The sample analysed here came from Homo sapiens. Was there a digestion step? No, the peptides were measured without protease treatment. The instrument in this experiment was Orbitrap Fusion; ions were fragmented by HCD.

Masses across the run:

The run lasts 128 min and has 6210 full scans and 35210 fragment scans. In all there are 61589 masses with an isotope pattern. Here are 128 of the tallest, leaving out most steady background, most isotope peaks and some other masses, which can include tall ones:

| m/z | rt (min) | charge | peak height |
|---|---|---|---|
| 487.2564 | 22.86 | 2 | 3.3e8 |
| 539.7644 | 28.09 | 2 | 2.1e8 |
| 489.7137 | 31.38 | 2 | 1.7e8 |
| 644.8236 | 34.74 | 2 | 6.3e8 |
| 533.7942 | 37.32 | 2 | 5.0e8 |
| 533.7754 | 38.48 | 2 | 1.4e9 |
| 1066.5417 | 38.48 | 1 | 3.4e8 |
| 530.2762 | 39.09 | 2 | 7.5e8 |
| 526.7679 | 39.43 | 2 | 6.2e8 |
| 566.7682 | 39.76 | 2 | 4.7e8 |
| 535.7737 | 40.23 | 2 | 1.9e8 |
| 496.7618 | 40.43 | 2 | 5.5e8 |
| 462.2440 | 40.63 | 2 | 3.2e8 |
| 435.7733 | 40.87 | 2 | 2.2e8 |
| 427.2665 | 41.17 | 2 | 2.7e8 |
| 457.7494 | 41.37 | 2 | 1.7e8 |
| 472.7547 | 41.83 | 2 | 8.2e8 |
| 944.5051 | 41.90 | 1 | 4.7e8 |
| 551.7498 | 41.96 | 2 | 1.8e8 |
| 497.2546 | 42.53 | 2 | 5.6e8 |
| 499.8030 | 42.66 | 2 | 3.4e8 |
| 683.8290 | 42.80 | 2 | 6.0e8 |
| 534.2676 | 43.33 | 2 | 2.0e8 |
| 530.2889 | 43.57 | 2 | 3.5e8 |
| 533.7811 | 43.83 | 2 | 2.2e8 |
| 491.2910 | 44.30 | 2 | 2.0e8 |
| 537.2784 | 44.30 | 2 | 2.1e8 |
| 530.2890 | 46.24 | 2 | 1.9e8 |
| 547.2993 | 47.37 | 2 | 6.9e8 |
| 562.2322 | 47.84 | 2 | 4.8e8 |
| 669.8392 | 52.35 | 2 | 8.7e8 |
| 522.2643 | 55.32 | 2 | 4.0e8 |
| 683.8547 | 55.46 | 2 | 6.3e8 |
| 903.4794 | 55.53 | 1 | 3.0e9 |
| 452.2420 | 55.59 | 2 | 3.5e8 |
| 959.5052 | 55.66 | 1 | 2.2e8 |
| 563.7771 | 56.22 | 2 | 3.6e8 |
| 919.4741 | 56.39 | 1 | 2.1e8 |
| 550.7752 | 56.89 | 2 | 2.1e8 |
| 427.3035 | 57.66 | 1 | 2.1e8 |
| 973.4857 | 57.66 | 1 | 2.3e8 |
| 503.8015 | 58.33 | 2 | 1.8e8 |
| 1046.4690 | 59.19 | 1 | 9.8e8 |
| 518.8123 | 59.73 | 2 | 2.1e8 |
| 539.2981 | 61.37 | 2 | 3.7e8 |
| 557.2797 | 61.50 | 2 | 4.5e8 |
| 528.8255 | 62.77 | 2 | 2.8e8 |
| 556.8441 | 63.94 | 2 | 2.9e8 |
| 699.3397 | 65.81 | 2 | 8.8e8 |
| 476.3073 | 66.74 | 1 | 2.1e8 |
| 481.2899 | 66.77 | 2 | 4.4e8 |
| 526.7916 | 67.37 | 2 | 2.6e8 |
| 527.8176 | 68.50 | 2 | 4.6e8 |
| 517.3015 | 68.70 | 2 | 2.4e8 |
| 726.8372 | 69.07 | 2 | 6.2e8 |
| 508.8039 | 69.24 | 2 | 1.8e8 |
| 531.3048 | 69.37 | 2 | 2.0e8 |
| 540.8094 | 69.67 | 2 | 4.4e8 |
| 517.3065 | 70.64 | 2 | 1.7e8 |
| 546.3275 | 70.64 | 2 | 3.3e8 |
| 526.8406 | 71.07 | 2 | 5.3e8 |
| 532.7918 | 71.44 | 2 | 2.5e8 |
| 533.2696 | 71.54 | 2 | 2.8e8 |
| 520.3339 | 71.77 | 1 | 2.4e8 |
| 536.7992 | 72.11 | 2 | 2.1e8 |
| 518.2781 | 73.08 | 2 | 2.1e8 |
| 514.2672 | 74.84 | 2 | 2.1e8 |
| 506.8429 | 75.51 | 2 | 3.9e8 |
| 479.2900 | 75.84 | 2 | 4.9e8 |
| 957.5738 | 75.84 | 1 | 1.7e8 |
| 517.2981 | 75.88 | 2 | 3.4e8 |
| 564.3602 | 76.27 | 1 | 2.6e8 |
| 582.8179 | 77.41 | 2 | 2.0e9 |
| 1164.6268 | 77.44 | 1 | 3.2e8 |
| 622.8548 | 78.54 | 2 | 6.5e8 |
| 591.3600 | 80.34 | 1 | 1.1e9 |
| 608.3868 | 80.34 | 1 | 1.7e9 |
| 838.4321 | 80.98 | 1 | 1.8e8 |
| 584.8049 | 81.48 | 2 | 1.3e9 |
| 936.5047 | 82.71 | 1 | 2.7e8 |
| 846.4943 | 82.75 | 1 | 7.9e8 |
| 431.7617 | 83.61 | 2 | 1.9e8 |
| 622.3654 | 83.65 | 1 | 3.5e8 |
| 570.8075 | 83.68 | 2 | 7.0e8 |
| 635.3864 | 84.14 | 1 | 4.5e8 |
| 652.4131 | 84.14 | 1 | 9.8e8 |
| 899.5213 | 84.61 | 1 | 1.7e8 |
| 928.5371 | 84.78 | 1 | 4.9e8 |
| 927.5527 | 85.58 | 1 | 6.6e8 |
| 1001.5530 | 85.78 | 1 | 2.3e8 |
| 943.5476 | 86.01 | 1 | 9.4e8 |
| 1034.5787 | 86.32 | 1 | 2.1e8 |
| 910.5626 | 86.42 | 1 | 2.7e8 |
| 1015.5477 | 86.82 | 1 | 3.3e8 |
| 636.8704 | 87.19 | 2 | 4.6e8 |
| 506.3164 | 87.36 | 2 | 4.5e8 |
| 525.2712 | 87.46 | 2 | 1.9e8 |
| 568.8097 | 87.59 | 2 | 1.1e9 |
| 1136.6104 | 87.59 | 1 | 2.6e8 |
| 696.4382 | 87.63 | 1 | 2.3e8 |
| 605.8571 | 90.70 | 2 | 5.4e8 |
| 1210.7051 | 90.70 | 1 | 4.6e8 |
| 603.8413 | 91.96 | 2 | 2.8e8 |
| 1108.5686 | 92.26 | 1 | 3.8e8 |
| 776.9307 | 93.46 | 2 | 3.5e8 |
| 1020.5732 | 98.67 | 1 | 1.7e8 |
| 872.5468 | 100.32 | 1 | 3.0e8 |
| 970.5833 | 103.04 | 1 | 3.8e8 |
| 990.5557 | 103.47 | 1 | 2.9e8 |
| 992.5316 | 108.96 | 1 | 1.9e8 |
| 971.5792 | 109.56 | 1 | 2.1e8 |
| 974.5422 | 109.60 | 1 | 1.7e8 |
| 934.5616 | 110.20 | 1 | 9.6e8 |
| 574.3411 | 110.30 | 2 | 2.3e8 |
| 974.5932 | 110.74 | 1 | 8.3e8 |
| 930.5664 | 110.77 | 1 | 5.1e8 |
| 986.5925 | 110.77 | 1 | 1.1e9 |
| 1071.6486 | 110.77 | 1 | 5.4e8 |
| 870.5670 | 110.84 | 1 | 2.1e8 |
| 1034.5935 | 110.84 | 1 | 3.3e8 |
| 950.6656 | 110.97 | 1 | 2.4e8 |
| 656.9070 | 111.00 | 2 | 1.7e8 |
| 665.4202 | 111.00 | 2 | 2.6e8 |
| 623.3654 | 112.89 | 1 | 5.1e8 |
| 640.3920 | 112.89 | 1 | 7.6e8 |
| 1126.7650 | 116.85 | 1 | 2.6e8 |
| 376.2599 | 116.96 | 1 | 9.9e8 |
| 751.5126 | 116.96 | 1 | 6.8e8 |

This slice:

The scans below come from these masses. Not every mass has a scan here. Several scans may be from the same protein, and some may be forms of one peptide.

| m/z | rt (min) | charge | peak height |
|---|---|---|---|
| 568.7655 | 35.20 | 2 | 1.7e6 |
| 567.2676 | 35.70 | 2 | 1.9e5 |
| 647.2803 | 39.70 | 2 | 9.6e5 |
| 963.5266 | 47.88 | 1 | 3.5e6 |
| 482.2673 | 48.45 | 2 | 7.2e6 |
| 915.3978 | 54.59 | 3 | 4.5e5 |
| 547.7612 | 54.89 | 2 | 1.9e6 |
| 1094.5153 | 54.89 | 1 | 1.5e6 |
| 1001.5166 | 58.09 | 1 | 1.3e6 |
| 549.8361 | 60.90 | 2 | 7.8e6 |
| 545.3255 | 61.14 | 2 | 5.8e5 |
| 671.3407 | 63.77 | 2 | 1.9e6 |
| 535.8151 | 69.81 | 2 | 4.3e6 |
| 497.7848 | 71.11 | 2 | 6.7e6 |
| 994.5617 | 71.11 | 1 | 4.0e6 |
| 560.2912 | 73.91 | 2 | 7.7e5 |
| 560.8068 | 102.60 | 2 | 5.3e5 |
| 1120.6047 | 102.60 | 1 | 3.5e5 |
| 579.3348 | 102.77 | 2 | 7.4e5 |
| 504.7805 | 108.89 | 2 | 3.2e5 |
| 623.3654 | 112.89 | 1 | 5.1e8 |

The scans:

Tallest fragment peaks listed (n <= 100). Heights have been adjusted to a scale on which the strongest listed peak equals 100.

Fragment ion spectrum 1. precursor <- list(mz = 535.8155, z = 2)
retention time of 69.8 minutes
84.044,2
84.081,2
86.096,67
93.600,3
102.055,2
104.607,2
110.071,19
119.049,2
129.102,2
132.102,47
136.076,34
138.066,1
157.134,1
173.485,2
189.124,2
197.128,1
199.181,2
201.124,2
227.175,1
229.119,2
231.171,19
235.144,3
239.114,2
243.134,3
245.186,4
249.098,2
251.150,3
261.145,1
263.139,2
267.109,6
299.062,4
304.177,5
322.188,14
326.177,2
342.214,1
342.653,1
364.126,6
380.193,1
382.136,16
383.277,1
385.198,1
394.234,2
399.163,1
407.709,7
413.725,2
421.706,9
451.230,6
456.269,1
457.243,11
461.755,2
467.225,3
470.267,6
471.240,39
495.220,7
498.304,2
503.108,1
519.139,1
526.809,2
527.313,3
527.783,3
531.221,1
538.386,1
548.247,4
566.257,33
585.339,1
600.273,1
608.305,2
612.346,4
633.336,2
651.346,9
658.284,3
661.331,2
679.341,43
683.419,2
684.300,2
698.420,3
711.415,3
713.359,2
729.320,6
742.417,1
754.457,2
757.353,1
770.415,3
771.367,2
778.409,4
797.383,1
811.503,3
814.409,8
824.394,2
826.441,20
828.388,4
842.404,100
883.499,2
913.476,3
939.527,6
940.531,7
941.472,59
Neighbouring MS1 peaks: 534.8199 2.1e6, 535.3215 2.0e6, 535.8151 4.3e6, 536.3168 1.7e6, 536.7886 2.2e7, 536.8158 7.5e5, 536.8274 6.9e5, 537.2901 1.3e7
Peak annotations:
| m/z | ion |
|---|---|
| 132.102 | y1 |
| 245.186 | y2 |
| 227.175 | b2 |
| 383.277 | b3 |
| 498.304 | b4 |
| 612.346 | b5 |
| 711.415 | b6 |
| 826.441 | b7 |
| 413.725 | b7++ |
| 939.527 | b8 |
| 470.267 | b8++ |
| 461.755 | b8-NH3++ |
| 199.181 | a2 |
| 683.419 | a6 |
| 526.809 | p-H2O++ |
| 86.096 | immonium L/I |
| 527.313 | p-H2O++ iso1 |
| 940.531 | b8 iso1 |
Top hit: LLRDNVDLL
Estimated confidence: 95%
Protein: Anaphase-promoting complex subunit 7 (ANAPC7, Q9UJX3)
Probably mixed in: ALHEDIYVL (2+, m/z 536.79): y2 231.171, b3 322.188, y3 394.234, b4 451.230, b5 566.257, b6 679.341, b7 842.404, b8 941.472

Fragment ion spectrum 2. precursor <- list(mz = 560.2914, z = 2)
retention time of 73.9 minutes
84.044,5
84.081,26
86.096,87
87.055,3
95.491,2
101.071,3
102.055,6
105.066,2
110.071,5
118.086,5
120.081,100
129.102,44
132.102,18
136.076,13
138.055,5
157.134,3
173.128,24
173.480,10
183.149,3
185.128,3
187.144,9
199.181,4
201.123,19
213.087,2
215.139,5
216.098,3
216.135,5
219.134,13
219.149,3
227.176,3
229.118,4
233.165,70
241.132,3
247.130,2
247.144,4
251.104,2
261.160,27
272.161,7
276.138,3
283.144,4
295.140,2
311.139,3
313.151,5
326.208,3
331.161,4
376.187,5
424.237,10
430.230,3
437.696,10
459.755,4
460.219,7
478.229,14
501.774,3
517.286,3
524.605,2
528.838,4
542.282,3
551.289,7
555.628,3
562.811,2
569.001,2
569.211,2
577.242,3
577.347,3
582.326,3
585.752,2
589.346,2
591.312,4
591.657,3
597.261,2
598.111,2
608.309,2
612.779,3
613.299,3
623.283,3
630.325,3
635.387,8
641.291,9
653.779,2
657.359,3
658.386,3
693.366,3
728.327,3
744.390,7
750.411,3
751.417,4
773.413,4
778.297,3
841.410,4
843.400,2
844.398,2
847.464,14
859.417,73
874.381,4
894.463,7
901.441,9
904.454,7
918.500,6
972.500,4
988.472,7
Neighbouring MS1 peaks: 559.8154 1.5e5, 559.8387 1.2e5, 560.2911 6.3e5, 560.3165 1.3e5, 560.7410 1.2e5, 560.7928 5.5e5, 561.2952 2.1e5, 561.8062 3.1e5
Peak annotations:
| m/z | ion |
|---|---|
| 132.102 | y1 |
| 219.134 | y2 |
| 657.359 | y5 |
| 744.390 | y6 |
| 859.417 | y7 |
| 972.500 | y8 |
| 261.160 | b2 |
| 376.187 | b3 |
| 591.312 | b5 |
| 901.441 | b7 |
| 988.472 | b8 |
| 201.123 | y2-H2O |
| 841.410 | y7-H2O |
| 233.165 | a2 |
| 551.289 | p-H2O++ |
| 216.135 | internal-SK |
| 229.118 | internal-ID |
| 251.104 | internal-YS |
| 283.144 | internal-FY-CO |
| 311.139 | internal-FY |
| 313.151 | internal-DSK-H2O |
| 331.161 | internal-DSK |
| 478.229 | internal-DSKF |
| 84.081 | immonium K-NH3 |
| 86.096 | immonium L/I |
| 120.081 | immonium F |
| 136.076 | immonium Y |
Top hit: FIDSKFYSI
Estimated confidence: 99%
Protein: AT-rich interactive domain-containing protein 4A (ARID4A, P29374)
Probably mixed in: SLAPDTRLFV (2+, m/z 559.81): y1 118.086, b3 272.161, y5 635.387, y6 750.411, y7 847.464, y8 918.500

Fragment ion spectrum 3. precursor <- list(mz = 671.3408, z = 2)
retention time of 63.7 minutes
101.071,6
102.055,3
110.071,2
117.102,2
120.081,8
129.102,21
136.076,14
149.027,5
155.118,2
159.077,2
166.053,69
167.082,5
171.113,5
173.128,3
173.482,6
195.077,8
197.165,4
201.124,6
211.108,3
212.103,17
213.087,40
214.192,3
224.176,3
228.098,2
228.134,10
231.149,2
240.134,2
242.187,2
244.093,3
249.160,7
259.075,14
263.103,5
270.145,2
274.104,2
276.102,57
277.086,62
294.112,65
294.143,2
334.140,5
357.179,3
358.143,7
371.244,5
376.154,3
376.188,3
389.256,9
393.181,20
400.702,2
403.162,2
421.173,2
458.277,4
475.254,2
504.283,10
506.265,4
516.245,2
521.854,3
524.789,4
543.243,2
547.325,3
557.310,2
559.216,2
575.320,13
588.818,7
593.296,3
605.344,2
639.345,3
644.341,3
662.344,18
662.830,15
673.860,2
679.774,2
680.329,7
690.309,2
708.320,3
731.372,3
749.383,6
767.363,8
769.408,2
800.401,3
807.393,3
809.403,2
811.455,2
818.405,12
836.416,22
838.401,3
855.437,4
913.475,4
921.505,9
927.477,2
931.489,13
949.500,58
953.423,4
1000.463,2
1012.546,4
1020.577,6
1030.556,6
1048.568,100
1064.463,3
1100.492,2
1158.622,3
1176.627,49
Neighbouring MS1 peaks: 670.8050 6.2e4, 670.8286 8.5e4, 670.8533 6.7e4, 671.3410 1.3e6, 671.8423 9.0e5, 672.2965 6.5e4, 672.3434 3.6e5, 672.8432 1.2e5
Peak annotations:
| m/z | ion |
|---|---|
| 166.053 | y1 |
| 294.112 | y2 |
| 393.181 | y3 |
| 506.265 | y4 |
| 593.296 | y5 |
| 680.329 | y6 |
| 767.363 | y7 |
| 838.401 | y8 |
| 953.423 | y9 |
| 1100.492 | y10 |
| 242.187 | b2 |
| 389.256 | b3 |
| 504.283 | b4 |
| 575.320 | b5 |
| 749.383 | b7 |
| 836.416 | b8 |
| 949.500 | b9 |
| 475.254 | b9++ |
| 1048.568 | b10 |
| 524.789 | b10++ |
| 1176.627 | b11 |
| 588.818 | b11++ |
| 102.055 | y1-CH4SO |
| 276.102 | y2-H2O |
| 277.086 | y2-NH3 |
| 376.154 | y3-NH3 |
| 224.176 | b2-H2O |
| 371.244 | b3-H2O |
| 557.310 | b5-H2O |
| 644.341 | b6-H2O |
| 731.372 | b7-H2O |
| 818.405 | b8-H2O |
| 931.489 | b9-H2O |
| 1030.556 | b10-H2O |
| 1158.622 | b11-H2O |
| 214.192 | a2 |
| 547.325 | a5 |
| 921.505 | a9 |
| 1020.577 | a10 |
| 639.345 | p-CH4SO++ |
| 662.830 | p-NH3++ |
| 159.077 | internal-AS |
| 173.128 | internal-SL-CO |
| 201.124 | internal-SL |
| 228.134 | internal-VQ |
| 263.103 | internal-FD |
| 274.104 | internal-DAS |
| 334.140 | internal-FDA |
| 376.188 | internal-LFD |
| 421.173 | internal-FDAS |
| 101.071 | immonium Q |
| 120.081 | immonium F |
Top hit: KLFDASSSLVQM(+15.99)
Estimated confidence: 99%
Protein: WD repeat-containing and planar cell polarity effector protein fritz homolog (WDPCP, O95876)

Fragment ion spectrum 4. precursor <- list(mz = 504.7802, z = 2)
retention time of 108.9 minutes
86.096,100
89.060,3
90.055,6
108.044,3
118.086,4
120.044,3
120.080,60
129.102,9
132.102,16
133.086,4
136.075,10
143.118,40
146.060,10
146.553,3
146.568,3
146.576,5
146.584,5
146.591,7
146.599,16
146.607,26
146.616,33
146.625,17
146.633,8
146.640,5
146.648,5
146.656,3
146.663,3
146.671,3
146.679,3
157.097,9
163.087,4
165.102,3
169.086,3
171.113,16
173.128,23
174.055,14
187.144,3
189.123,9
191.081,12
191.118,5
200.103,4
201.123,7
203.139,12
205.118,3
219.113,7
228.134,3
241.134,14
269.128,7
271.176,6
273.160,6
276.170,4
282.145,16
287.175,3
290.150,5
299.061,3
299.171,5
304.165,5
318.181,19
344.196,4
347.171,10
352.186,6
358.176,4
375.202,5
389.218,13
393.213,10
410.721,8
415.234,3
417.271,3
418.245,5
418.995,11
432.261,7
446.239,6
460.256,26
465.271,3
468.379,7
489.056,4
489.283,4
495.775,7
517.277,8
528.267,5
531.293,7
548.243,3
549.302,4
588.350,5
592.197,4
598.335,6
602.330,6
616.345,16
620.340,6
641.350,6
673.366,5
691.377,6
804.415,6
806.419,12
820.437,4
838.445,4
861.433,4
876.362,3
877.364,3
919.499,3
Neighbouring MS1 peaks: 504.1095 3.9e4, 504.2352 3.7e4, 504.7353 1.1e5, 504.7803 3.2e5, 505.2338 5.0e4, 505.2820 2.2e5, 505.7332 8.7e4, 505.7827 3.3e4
Peak annotations:
| m/z | ion |
|---|---|
| 132.102 | y1 |
| 393.213 | y3 |
| 620.340 | y5 |
| 691.377 | y6 |
| 838.445 | y7 |
| 171.113 | b2 |
| 318.181 | b3 |
| 389.218 | b4 |
| 616.345 | b6 |
| 228.134 | y2-H2O |
| 375.202 | y3-H2O |
| 598.335 | b6-H2O |
| 143.118 | a2 |
| 588.350 | a6 |
| 495.775 | p-H2O++ |
| 299.171 | internal-ANL |
| 446.239 | internal-IFAN |
| 86.096 | immonium L/I |
| 120.080 | immonium F |
Top hit: GIFANLFNL
Estimated confidence: 98%
Protein: Polycystin-1 (PKD1, P98161)

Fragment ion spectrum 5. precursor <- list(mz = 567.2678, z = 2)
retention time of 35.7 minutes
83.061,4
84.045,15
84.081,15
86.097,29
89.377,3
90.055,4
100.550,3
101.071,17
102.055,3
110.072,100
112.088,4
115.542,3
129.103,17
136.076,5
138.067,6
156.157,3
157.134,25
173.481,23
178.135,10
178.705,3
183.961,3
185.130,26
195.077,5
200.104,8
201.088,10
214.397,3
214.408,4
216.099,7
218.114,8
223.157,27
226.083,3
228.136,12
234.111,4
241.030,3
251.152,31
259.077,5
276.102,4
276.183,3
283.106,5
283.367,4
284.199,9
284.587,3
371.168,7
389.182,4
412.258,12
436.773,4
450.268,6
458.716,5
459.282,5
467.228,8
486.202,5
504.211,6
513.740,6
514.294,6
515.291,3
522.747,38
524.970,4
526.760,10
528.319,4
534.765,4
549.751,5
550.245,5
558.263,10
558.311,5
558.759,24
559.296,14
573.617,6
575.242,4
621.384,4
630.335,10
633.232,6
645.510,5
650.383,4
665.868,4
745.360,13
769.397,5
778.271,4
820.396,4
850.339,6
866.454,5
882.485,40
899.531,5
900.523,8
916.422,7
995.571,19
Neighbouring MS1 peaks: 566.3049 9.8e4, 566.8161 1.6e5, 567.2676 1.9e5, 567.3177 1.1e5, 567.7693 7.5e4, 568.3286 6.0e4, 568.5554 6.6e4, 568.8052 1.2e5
Peak annotations:
| m/z | ion |
|---|---|
| 90.055 | y1 |
| 218.114 | y2 |
| 389.182 | y4 |
| 504.211 | y5 |
| 575.242 | y6 |
| 850.339 | y8 |
| 185.130 | b2 |
| 284.199 | b3 |
| 412.258 | b4 |
| 559.296 | b5 |
| 630.335 | b6 |
| 745.360 | b7 |
| 916.422 | b9 |
| 200.104 | y2-H2O |
| 201.088 | y2-NH3 |
| 486.202 | y5-H2O |
| 157.134 | a2 |
| 558.263 | p-H2O++ |
| 558.759 | p-NH3++ |
| 84.045 | immonium Q-NH3 |
| 86.097 | immonium L/I |
| 101.071 | immonium Q |
Top hit: ALVQM(+15.99)ADGNQA
Estimated confidence: 99%
Protein: Polypyrimidine tract-binding protein 1 (PTBP1, P26599)
Probably mixed in: HLLERLHQS (2+, m/z 566.82): y2 234.111, b2 251.152, y3 371.168, y6 769.397, y7 882.485, b7 899.531, y8 995.571

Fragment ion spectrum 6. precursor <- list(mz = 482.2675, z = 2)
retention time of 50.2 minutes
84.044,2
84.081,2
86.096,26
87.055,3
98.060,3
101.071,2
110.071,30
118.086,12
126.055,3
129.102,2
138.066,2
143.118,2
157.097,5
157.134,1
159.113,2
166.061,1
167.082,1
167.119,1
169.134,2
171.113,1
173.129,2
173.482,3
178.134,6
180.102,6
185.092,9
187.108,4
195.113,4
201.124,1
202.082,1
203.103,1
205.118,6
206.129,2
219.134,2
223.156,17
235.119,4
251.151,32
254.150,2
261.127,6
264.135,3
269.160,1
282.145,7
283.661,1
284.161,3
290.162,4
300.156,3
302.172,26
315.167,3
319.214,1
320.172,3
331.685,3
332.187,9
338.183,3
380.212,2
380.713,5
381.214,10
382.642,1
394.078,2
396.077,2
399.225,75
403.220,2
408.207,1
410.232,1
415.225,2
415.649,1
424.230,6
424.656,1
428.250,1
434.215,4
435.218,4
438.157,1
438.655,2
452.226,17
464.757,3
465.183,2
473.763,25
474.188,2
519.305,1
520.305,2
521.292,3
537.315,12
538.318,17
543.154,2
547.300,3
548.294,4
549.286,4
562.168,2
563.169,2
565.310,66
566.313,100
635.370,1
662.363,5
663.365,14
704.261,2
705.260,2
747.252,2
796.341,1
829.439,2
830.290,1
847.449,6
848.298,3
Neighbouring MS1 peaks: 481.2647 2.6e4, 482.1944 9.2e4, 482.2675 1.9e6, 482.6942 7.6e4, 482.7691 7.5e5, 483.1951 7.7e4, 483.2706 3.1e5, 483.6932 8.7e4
Peak annotations:
| m/z | ion |
|---|---|
| 118.086 | y1 |
| 205.118 | y2 |
| 302.172 | y3 |
| 399.225 | y4 |
| 251.151 | b2 |
| 338.183 | b3 |
| 452.226 | b4 |
| 565.310 | b5 |
| 662.363 | b6 |
| 331.685 | b6++ |
| 380.212 | b7++ |
| 187.108 | y2-H2O |
| 284.161 | y3-H2O |
| 381.214 | y4-H2O |
| 320.172 | b3-H2O |
| 434.215 | b4-H2O |
| 547.300 | b5-H2O |
| 223.156 | a2 |
| 424.230 | a4 |
| 537.315 | a5 |
| 157.097 | internal-PS-CO |
| 167.082 | internal-PS-H2O |
| 167.119 | internal-PP-CO |
| 173.129 | internal-LS-CO |
| 185.092 | internal-PS |
| 195.113 | internal-PP |
| 201.124 | internal-LS |
| 202.082 | internal-SN |
| 264.135 | internal-PPS-H2O |
| 282.145 | internal-PPS |
| 315.167 | internal-LSN |
| 428.250 | internal-LSNI |
| 86.096 | immonium L/I |
| 87.055 | immonium N |
| 110.071 | immonium H |
Top hit: HLSNIPPSV
Estimated confidence: 99%
Protein: Polypyrimidine tract-binding protein 1 (PTBP1, P26599) (or a close relative)

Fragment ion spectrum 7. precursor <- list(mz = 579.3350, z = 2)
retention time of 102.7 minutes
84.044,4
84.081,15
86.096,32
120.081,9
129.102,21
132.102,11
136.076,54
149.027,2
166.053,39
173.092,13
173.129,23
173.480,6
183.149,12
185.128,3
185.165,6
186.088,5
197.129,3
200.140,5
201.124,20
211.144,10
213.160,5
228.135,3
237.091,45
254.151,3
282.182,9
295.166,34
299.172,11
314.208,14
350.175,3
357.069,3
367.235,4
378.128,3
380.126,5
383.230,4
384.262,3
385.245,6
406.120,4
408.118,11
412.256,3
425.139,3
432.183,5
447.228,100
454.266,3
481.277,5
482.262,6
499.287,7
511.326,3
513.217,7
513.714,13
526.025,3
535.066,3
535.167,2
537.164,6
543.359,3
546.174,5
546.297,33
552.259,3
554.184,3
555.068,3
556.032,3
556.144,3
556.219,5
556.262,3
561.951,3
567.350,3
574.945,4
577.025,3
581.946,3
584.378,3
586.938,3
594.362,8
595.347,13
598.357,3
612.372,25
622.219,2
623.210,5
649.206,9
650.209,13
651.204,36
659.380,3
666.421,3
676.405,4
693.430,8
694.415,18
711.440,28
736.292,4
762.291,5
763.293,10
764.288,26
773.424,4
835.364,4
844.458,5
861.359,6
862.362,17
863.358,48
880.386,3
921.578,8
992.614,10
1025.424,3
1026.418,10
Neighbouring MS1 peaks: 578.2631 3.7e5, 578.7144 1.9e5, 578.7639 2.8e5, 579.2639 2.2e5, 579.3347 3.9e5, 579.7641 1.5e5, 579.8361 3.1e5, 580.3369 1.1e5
Peak annotations:
| m/z | ion |
|---|---|
| 166.053 | y1 |
| 237.091 | y2 |
| 350.175 | y3 |
| 447.228 | y4 |
| 546.297 | y5 |
| 659.380 | y6 |
| 773.424 | y7 |
| 844.458 | y8 |
| 201.124 | b2 |
| 314.208 | b3 |
| 385.245 | b4 |
| 499.287 | b5 |
| 612.372 | b6 |
| 711.440 | b7 |
| 921.578 | b9 |
| 992.614 | b10 |
| 173.092 | y2-CH4SO |
| 383.230 | y4-CH4SO |
| 367.235 | b4-H2O |
| 481.277 | b5-H2O |
| 482.262 | b5-NH3 |
| 594.362 | b6-H2O |
| 595.347 | b6-NH3 |
| 693.430 | b7-H2O |
| 694.415 | b7-NH3 |
| 173.129 | a2 |
| 584.378 | a6 |
| 183.149 | internal-PI-CO |
| 185.128 | internal-LA |
| 185.165 | internal-IV-CO |
| 186.088 | internal-AN |
| 197.129 | internal-VP |
| 200.140 | internal-NI-CO |
| 211.144 | internal-PI |
| 213.160 | internal-IV |
| 228.135 | internal-NI |
| 282.182 | internal-PIA |
| 299.172 | internal-LAN |
| 412.256 | internal-LLAN |
| 86.096 | immonium L/I |
Top hit: SLLANIVPIAM(+15.99)
Estimated confidence: 99%
Protein: NADH-ubiquinone oxidoreductase chain 4L (MT-ND4L, P03901)

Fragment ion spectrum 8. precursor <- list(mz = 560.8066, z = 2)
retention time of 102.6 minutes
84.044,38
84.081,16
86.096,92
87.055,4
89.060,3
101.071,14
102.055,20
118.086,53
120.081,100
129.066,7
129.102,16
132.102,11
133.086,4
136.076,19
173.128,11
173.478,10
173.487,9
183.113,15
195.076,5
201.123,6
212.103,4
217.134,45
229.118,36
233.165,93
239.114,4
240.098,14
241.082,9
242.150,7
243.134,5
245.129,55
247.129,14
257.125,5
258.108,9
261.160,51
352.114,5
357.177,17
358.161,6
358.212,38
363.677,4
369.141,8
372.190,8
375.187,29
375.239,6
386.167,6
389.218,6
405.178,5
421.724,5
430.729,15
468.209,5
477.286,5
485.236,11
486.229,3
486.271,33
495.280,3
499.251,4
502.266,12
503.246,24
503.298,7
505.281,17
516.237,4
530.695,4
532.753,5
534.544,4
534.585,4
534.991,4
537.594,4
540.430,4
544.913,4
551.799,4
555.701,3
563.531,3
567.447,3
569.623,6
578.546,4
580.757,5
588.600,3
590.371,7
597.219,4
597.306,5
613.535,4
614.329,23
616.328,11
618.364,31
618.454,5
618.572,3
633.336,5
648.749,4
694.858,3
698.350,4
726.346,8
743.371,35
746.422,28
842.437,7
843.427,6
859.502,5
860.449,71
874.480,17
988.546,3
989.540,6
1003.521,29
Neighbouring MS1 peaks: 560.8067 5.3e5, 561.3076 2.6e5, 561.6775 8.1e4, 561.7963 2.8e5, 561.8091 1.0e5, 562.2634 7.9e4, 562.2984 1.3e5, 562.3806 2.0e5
Peak annotations:
| m/z | ion |
|---|---|
| 118.086 | y1 |
| 247.129 | y2 |
| 375.187 | y3 |
| 503.246 | y4 |
| 616.328 | y5 |
| 860.449 | y7 |
| 261.160 | b2 |
| 358.212 | b3 |
| 505.281 | b4 |
| 618.364 | b5 |
| 746.422 | b6 |
| 874.480 | b7 |
| 1003.521 | b8 |
| 229.118 | y2-H2O |
| 357.177 | y3-H2O |
| 358.161 | y3-NH3 |
| 485.236 | y4-H2O |
| 842.437 | y7-H2O |
| 843.427 | y7-NH3 |
| 233.165 | a2 |
| 477.286 | a4 |
| 590.371 | a5 |
| 551.799 | p-H2O++ |
| 217.134 | internal-PF-CO |
| 240.098 | internal-QE-H2O |
| 242.150 | internal-LQ |
| 245.129 | internal-PF |
| 257.125 | internal-QQ |
| 258.108 | internal-QE |
| 386.167 | internal-QQE |
| 389.218 | internal-FLQ |
| 486.271 | internal-PFLQ |
| 499.251 | internal-LQQE |
| 614.329 | internal-PFLQQ |
| 743.371 | internal-PFLQQE |
| 84.044 | immonium E-H2O |
| 86.096 | immonium L/I |
| 101.071 | immonium Q |
| 102.055 | immonium E |
| 120.081 | immonium F |
Top hit: FIPFLQQEV
Estimated confidence: 99%
Protein: Stalled ribosome sensor GCN1 (GCN1, Q92616)

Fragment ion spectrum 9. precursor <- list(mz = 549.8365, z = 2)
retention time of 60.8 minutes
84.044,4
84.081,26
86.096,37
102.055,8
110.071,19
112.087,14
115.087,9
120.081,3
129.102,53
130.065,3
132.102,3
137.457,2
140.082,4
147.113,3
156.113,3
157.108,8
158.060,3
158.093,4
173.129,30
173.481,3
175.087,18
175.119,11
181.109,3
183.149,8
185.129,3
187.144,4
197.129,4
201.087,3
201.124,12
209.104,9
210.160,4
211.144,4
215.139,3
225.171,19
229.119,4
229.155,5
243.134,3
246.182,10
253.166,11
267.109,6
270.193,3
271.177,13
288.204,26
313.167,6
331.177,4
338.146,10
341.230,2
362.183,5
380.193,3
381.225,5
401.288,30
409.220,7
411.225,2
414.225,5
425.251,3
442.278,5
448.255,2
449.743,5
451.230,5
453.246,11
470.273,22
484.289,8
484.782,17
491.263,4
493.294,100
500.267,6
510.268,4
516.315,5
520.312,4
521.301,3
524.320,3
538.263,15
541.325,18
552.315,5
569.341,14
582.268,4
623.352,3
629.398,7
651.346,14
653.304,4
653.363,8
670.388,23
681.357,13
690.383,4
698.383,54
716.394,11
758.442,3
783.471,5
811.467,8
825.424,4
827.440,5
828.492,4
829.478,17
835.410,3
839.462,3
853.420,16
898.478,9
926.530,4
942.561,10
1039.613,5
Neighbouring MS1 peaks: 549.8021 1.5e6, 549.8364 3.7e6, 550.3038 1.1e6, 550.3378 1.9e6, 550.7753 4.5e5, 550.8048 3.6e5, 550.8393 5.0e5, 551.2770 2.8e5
Peak annotations:
| m/z | ion |
|---|---|
| 132.102 | y1 |
| 288.204 | y2 |
| 401.288 | y3 |
| 629.398 | y5 |
| 758.442 | y6 |
| 829.478 | y7 |
| 942.561 | y8 |
| 270.193 | b2 |
| 341.230 | b3 |
| 470.273 | b4 |
| 569.341 | b5 |
| 698.383 | b6 |
| 811.467 | b7 |
| 484.289 | b8++ |
| 271.177 | y2-NH3 |
| 253.166 | b2-NH3 |
| 453.246 | b4-NH3 |
| 552.315 | b5-NH3 |
| 681.357 | b6-NH3 |
| 442.278 | a4 |
| 670.388 | a6 |
| 783.471 | a7 |
| 541.325 | p-NH3++ |
| 84.044 | immonium E-H2O |
| 86.096 | immonium L/I |
| 102.055 | immonium E |
| 112.087 | immonium R-NH3 |
Top hit: RLAEVELRL
Estimated confidence: 99%
Protein: Kinesin-like protein KIFC3 (KIFC3, Q9BVG8)

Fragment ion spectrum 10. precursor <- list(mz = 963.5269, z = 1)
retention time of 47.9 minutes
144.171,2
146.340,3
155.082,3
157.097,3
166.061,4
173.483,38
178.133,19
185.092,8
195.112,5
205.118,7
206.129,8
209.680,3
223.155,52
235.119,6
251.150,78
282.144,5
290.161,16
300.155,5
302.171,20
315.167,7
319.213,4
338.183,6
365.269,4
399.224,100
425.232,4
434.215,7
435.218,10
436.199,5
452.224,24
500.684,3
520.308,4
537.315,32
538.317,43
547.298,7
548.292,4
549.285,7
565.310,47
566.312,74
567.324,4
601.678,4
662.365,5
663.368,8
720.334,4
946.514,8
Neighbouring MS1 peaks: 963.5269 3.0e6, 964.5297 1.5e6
Same neutral mass as scan 6, in a different charge state, but 2 min earlier. Recurring here: that scan's b2, b3, b4, b5, b6, y2, y3 and y4.
Peak annotations:
| m/z | ion |
|---|---|
| 205.118 | y2 |
| 302.171 | y3 |
| 399.224 | y4 |
| 251.150 | b2 |
| 338.183 | b3 |
| 452.224 | b4 |
| 565.310 | b5 |
| 662.365 | b6 |
| 434.215 | b4-H2O |
| 547.298 | b5-H2O |
| 223.155 | a2 |
| 537.315 | a5 |
| 157.097 | internal-PS-CO |
| 185.092 | internal-PS |
| 195.112 | internal-PP |
| 282.144 | internal-PPS |
| 315.167 | internal-LSN |
Top hit: HLSNIPPSV
Estimated confidence: 99%
Protein: Polypyrimidine tract-binding protein 1 (PTBP1, P26599) (or a close relative)

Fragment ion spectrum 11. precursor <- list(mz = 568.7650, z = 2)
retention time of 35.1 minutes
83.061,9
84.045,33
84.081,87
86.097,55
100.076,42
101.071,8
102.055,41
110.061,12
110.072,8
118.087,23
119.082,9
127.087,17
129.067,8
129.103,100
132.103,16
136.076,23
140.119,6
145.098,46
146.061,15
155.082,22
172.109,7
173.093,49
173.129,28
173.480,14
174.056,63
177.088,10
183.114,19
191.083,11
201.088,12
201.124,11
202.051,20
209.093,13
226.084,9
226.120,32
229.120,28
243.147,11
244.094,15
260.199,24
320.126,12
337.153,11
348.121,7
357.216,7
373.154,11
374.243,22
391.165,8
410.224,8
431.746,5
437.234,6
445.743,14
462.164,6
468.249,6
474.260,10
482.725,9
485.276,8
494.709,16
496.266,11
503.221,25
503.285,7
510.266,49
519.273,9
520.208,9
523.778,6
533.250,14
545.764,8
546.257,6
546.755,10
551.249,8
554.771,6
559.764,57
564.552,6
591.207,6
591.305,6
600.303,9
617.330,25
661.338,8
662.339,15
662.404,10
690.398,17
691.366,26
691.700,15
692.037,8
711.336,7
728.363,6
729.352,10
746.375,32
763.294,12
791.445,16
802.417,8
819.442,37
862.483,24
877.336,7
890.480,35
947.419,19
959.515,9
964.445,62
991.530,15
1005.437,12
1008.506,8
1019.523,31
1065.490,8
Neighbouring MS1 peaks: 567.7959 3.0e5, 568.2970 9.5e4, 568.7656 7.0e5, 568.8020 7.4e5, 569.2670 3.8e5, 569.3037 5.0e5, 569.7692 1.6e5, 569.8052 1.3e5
Peak annotations: -
Top hit: unknown

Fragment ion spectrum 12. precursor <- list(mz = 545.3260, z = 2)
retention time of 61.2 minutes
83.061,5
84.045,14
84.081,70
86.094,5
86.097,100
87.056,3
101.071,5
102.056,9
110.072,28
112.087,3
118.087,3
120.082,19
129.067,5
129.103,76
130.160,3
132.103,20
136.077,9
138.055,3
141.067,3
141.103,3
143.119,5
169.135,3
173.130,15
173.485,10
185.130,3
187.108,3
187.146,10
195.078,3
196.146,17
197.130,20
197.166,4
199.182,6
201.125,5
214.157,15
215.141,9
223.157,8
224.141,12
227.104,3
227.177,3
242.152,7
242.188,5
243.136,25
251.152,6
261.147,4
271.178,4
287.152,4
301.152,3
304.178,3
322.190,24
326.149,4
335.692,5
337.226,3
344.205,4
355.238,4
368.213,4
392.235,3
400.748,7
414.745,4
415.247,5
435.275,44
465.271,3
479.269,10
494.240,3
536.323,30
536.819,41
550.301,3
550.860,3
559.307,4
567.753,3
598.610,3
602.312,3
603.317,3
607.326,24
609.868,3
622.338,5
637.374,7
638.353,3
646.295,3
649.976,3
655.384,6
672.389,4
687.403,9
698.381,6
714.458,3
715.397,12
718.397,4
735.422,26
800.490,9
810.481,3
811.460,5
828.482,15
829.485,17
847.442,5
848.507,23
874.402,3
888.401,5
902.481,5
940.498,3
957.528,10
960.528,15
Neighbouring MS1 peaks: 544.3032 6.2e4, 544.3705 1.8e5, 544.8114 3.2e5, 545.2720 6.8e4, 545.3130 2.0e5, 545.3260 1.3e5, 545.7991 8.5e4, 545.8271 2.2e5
Peak annotations:
| m/z | ion |
|---|---|
| 132.103 | y1 |
| 435.275 | y3 |
| 550.301 | y4 |
| 607.326 | y5 |
| 735.422 | y6 |
| 368.213 | y6++ |
| 848.507 | y7 |
| 242.152 | b2 |
| 355.238 | b3 |
| 655.384 | b6 |
| 271.178 | y2-NH3 |
| 718.397 | y6-NH3 |
| 224.141 | b2-H2O |
| 337.226 | b3-H2O |
| 637.374 | b6-H2O |
| 638.353 | b6-NH3 |
| 101.071 | a1 |
| 214.157 | a2 |
| 536.323 | p-H2O++ |
| 536.819 | p-NH3++ |
| 301.152 | internal-KGD |
| 84.045 | immonium Q-NH3 |
| 84.081 | immonium K-NH3 |
| 86.097 | immonium L/I |
| 112.087 | immonium R-NH3 |
| 120.082 | immonium F |
Top hit: QLLKGDFRL
Estimated confidence: 99%
Protein: Leucine-rich repeat transmembrane protein FLRT2 (FLRT2, O43155)
Probably mixed in: KMDRALLEL (2+, m/z 544.81): y2 261.147, b5 602.312, y6 714.458, b6 715.397, b7 828.482, y7 829.485, b8 957.528, y8 960.528

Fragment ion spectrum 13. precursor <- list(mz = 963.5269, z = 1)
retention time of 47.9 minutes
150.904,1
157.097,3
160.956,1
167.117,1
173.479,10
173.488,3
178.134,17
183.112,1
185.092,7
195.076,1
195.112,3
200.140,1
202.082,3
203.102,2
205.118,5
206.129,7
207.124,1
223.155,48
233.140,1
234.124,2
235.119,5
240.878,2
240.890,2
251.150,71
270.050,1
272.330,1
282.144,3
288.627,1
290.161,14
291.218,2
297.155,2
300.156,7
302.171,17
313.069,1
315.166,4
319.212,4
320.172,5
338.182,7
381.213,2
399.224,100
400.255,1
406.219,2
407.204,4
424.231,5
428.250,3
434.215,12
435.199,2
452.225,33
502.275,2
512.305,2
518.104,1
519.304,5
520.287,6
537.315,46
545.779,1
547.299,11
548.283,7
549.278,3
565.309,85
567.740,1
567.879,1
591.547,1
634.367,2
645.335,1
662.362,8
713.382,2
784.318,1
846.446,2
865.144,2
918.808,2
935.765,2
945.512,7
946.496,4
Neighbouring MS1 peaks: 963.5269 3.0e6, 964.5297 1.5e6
The same precursor as scan 10 and at about the same time. Shared peaks include that scan's b2, b3, b4, b5, b6, y2, y3 and y4.
Peak annotations:
| m/z | ion |
|---|---|
| 205.118 | y2 |
| 302.171 | y3 |
| 399.224 | y4 |
| 512.305 | y5 |
| 713.382 | y7 |
| 251.150 | b2 |
| 338.182 | b3 |
| 452.225 | b4 |
| 565.309 | b5 |
| 662.362 | b6 |
| 846.446 | b8 |
| 381.213 | y4-H2O |
| 434.215 | b4-H2O |
| 435.199 | b4-NH3 |
| 547.299 | b5-H2O |
| 548.283 | b5-NH3 |
| 645.335 | b6-NH3 |
| 223.155 | a2 |
| 424.231 | a4 |
| 537.315 | a5 |
| 634.367 | a6 |
| 945.512 | p-H2O |
| 946.496 | p-NH3 |
| 157.097 | internal-PS-CO |
| 167.117 | internal-PP-CO |
| 185.092 | internal-PS |
| 195.112 | internal-PP |
| 202.082 | internal-SN |
| 282.144 | internal-PPS |
| 297.155 | internal-LSN-H2O |
| 315.166 | internal-LSN |
| 428.250 | internal-LSNI |
Top hit: HLSNIPPSV
Estimated confidence: 99%
Protein: Polypyrimidine tract-binding protein 1 (PTBP1, P26599) (or a close relative)

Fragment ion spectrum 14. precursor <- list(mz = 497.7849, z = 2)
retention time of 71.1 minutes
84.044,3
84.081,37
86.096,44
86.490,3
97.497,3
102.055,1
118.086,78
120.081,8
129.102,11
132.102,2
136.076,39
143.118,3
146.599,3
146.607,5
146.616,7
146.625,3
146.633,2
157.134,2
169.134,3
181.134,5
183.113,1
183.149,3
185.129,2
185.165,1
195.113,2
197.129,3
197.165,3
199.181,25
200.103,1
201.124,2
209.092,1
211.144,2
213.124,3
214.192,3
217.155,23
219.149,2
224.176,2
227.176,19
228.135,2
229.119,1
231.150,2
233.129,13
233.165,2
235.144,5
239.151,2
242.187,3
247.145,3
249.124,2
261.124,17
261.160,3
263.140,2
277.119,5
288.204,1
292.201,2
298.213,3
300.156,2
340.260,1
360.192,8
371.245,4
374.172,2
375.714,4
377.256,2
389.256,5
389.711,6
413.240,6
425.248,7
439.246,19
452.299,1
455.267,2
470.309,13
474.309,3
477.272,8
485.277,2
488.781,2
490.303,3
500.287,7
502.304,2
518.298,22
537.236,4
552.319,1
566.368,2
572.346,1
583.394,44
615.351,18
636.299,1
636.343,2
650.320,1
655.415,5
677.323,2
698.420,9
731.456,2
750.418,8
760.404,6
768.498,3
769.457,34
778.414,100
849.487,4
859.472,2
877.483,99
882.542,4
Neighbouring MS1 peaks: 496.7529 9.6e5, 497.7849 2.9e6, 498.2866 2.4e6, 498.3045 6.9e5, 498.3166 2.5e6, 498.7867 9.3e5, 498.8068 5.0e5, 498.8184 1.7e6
Peak annotations:
| m/z | ion |
|---|---|
| 118.086 | y1 |
| 217.155 | y2 |
| 477.272 | y4 |
| 242.187 | b2 |
| 389.256 | b3 |
| 518.298 | b4 |
| 615.351 | b5 |
| 778.414 | b6 |
| 389.711 | b6++ |
| 877.483 | b7 |
| 439.246 | b7++ |
| 224.176 | b2-H2O |
| 371.245 | b3-H2O |
| 500.287 | b4-H2O |
| 760.404 | b6-H2O |
| 859.472 | b7-H2O |
| 214.192 | a2 |
| 490.303 | a4 |
| 750.418 | a6 |
| 849.487 | a7 |
| 488.781 | p-H2O++ |
| 233.129 | internal-PY-CO |
| 233.165 | internal-LF-CO |
| 235.144 | internal-YV-CO |
| 249.124 | internal-FE-CO |
| 261.124 | internal-PY |
| 261.160 | internal-LF |
| 263.140 | internal-YV |
| 277.119 | internal-FE |
| 360.192 | internal-PYV |
| 374.172 | internal-FEP |
| 537.236 | internal-FEPY |
| 84.044 | immonium E-H2O |
| 84.081 | immonium K-NH3 |
| 86.096 | immonium L/I |
| 102.055 | immonium E |
| 120.081 | immonium F |
| 136.076 | immonium Y |
Top hit: KLFEPYVV
Estimated confidence: 99%
Protein: Stalled ribosome sensor GCN1 (GCN1, Q92616)
Probably mixed in: LLADPVVRI (2+, m/z 498.32): y1 132.102, b2 227.176, y2 288.204, b3 298.213, b4 413.240, y5 583.394, y6 698.420, y7 769.457, y8 882.542

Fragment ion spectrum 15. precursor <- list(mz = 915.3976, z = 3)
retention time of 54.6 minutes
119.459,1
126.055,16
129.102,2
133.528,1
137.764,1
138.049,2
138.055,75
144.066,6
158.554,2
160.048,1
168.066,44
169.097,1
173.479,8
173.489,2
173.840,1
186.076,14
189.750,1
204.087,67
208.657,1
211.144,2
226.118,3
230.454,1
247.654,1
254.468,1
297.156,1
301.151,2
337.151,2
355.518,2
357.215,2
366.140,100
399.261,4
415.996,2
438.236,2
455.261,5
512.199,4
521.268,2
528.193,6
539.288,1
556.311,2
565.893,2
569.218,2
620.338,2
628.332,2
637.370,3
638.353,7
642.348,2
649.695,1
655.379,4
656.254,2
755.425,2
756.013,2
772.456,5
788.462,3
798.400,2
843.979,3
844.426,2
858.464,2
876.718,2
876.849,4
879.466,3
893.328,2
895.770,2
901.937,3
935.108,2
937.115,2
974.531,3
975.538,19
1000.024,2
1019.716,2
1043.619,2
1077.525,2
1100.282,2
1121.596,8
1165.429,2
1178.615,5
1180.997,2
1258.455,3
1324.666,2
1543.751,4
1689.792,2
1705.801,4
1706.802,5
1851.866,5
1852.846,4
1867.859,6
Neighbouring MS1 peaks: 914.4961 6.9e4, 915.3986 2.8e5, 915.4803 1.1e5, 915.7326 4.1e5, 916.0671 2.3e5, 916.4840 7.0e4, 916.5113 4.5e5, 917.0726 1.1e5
Peak annotations: -
Top hit: no reliable match

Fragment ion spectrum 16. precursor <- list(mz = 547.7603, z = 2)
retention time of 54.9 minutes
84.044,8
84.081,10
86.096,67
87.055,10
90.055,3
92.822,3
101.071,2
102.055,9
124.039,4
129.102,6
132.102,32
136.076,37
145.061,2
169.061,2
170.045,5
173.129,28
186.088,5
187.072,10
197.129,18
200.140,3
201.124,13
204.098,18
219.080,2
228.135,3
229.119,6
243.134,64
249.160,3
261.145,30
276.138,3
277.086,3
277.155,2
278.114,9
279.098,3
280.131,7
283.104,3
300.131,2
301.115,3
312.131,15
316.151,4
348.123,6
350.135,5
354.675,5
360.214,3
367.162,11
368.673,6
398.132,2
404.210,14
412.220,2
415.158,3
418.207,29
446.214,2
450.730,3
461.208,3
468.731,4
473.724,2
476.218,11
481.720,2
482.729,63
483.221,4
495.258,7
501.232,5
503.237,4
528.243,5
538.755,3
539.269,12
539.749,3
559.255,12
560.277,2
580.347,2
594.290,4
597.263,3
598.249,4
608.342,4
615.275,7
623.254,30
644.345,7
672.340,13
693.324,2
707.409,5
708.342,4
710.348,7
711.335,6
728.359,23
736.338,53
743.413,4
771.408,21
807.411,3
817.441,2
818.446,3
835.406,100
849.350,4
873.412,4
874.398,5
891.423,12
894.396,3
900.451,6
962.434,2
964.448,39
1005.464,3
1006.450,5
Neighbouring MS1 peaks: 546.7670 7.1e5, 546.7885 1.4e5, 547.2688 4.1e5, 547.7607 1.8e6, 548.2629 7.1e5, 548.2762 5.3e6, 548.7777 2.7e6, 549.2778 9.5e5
Peak annotations:
| m/z | ion |
|---|---|
| 90.055 | y1 |
| 204.098 | y2 |
| 367.162 | y3 |
| 594.290 | y5 |
| 894.396 | y8 |
| 201.124 | b2 |
| 316.151 | b3 |
| 501.232 | b5 |
| 615.275 | b6 |
| 728.359 | b7 |
| 891.423 | b8 |
| 1005.464 | b9 |
| 186.088 | y2-H2O |
| 187.072 | y2-NH3 |
| 350.135 | y3-NH3 |
| 483.221 | b5-H2O |
| 597.263 | b6-H2O |
| 598.249 | b6-NH3 |
| 710.348 | b7-H2O |
| 711.335 | b7-NH3 |
| 873.412 | b8-H2O |
| 874.398 | b8-NH3 |
| 173.129 | a2 |
| 538.755 | p-H2O++ |
| 300.131 | internal-GQN |
| 301.115 | internal-DGQ |
| 415.158 | internal-DGQN |
| 84.044 | immonium Q-NH3 |
| 86.096 | immonium L/I |
| 87.055 | immonium N |
| 101.071 | immonium Q |
| 136.076 | immonium Y |
Top hit: SLDGQNIYNA
Estimated confidence: 99%
Protein: Polypyrimidine tract-binding protein 1 (PTBP1, P26599)

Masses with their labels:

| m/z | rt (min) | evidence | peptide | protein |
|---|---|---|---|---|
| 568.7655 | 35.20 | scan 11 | unassigned | - |
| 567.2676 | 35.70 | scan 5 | ALVQM(+15.99)ADGNQA | PTBP1 |
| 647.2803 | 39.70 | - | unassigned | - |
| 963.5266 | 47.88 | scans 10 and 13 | HLSNIPPSV | PTBP1 (or a close relative) |
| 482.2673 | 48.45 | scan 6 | HLSNIPPSV | PTBP1 (or a close relative) |
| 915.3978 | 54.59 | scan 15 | unassigned | - |
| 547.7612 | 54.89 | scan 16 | SLDGQNIYNA | PTBP1 |
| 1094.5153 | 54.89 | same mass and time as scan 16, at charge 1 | SLDGQNIYNA | PTBP1 |
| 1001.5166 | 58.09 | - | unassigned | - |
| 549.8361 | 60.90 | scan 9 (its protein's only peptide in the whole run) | RLAEVELRL | KIFC3 (rests on one peptide) |
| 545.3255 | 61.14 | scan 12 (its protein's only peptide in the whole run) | QLLKGDFRL | FLRT2 (rests on one peptide) |
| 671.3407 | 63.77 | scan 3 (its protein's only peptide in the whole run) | KLFDASSSLVQM(+15.99) | WDPCP (rests on one peptide) |
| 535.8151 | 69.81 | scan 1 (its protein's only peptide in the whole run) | LLRDNVDLL | ANAPC7 (rests on one peptide) |
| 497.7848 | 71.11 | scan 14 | KLFEPYVV | GCN1 |
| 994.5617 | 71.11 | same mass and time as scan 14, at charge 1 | KLFEPYVV | GCN1 |
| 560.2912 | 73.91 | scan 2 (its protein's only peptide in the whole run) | FIDSKFYSI | ARID4A (rests on one peptide) |
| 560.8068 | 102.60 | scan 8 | FIPFLQQEV | GCN1 |
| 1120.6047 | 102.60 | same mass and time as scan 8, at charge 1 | FIPFLQQEV | GCN1 |
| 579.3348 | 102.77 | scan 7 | SLLANIVPIAM(+15.99) | MT-ND4L |
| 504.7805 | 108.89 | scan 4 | GIFANLFNL | PKD1 |
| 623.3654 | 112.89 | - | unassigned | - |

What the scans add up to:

- Scans 5, 6, 10, 13 and 16: 3 peptides of Polypyrimidine tract-binding protein 1 (PTBP1, P26599). These scans cover residues 240-249, 403-413 and 483-491 of its 557 residues. 1 of the peptides could also come from a close relative.
- Scans 8 and 14: 2 peptides of Stalled ribosome sensor GCN1 (GCN1, Q92616). These scans cover residues 390-398 and 1451-1458 of its 2671 residues.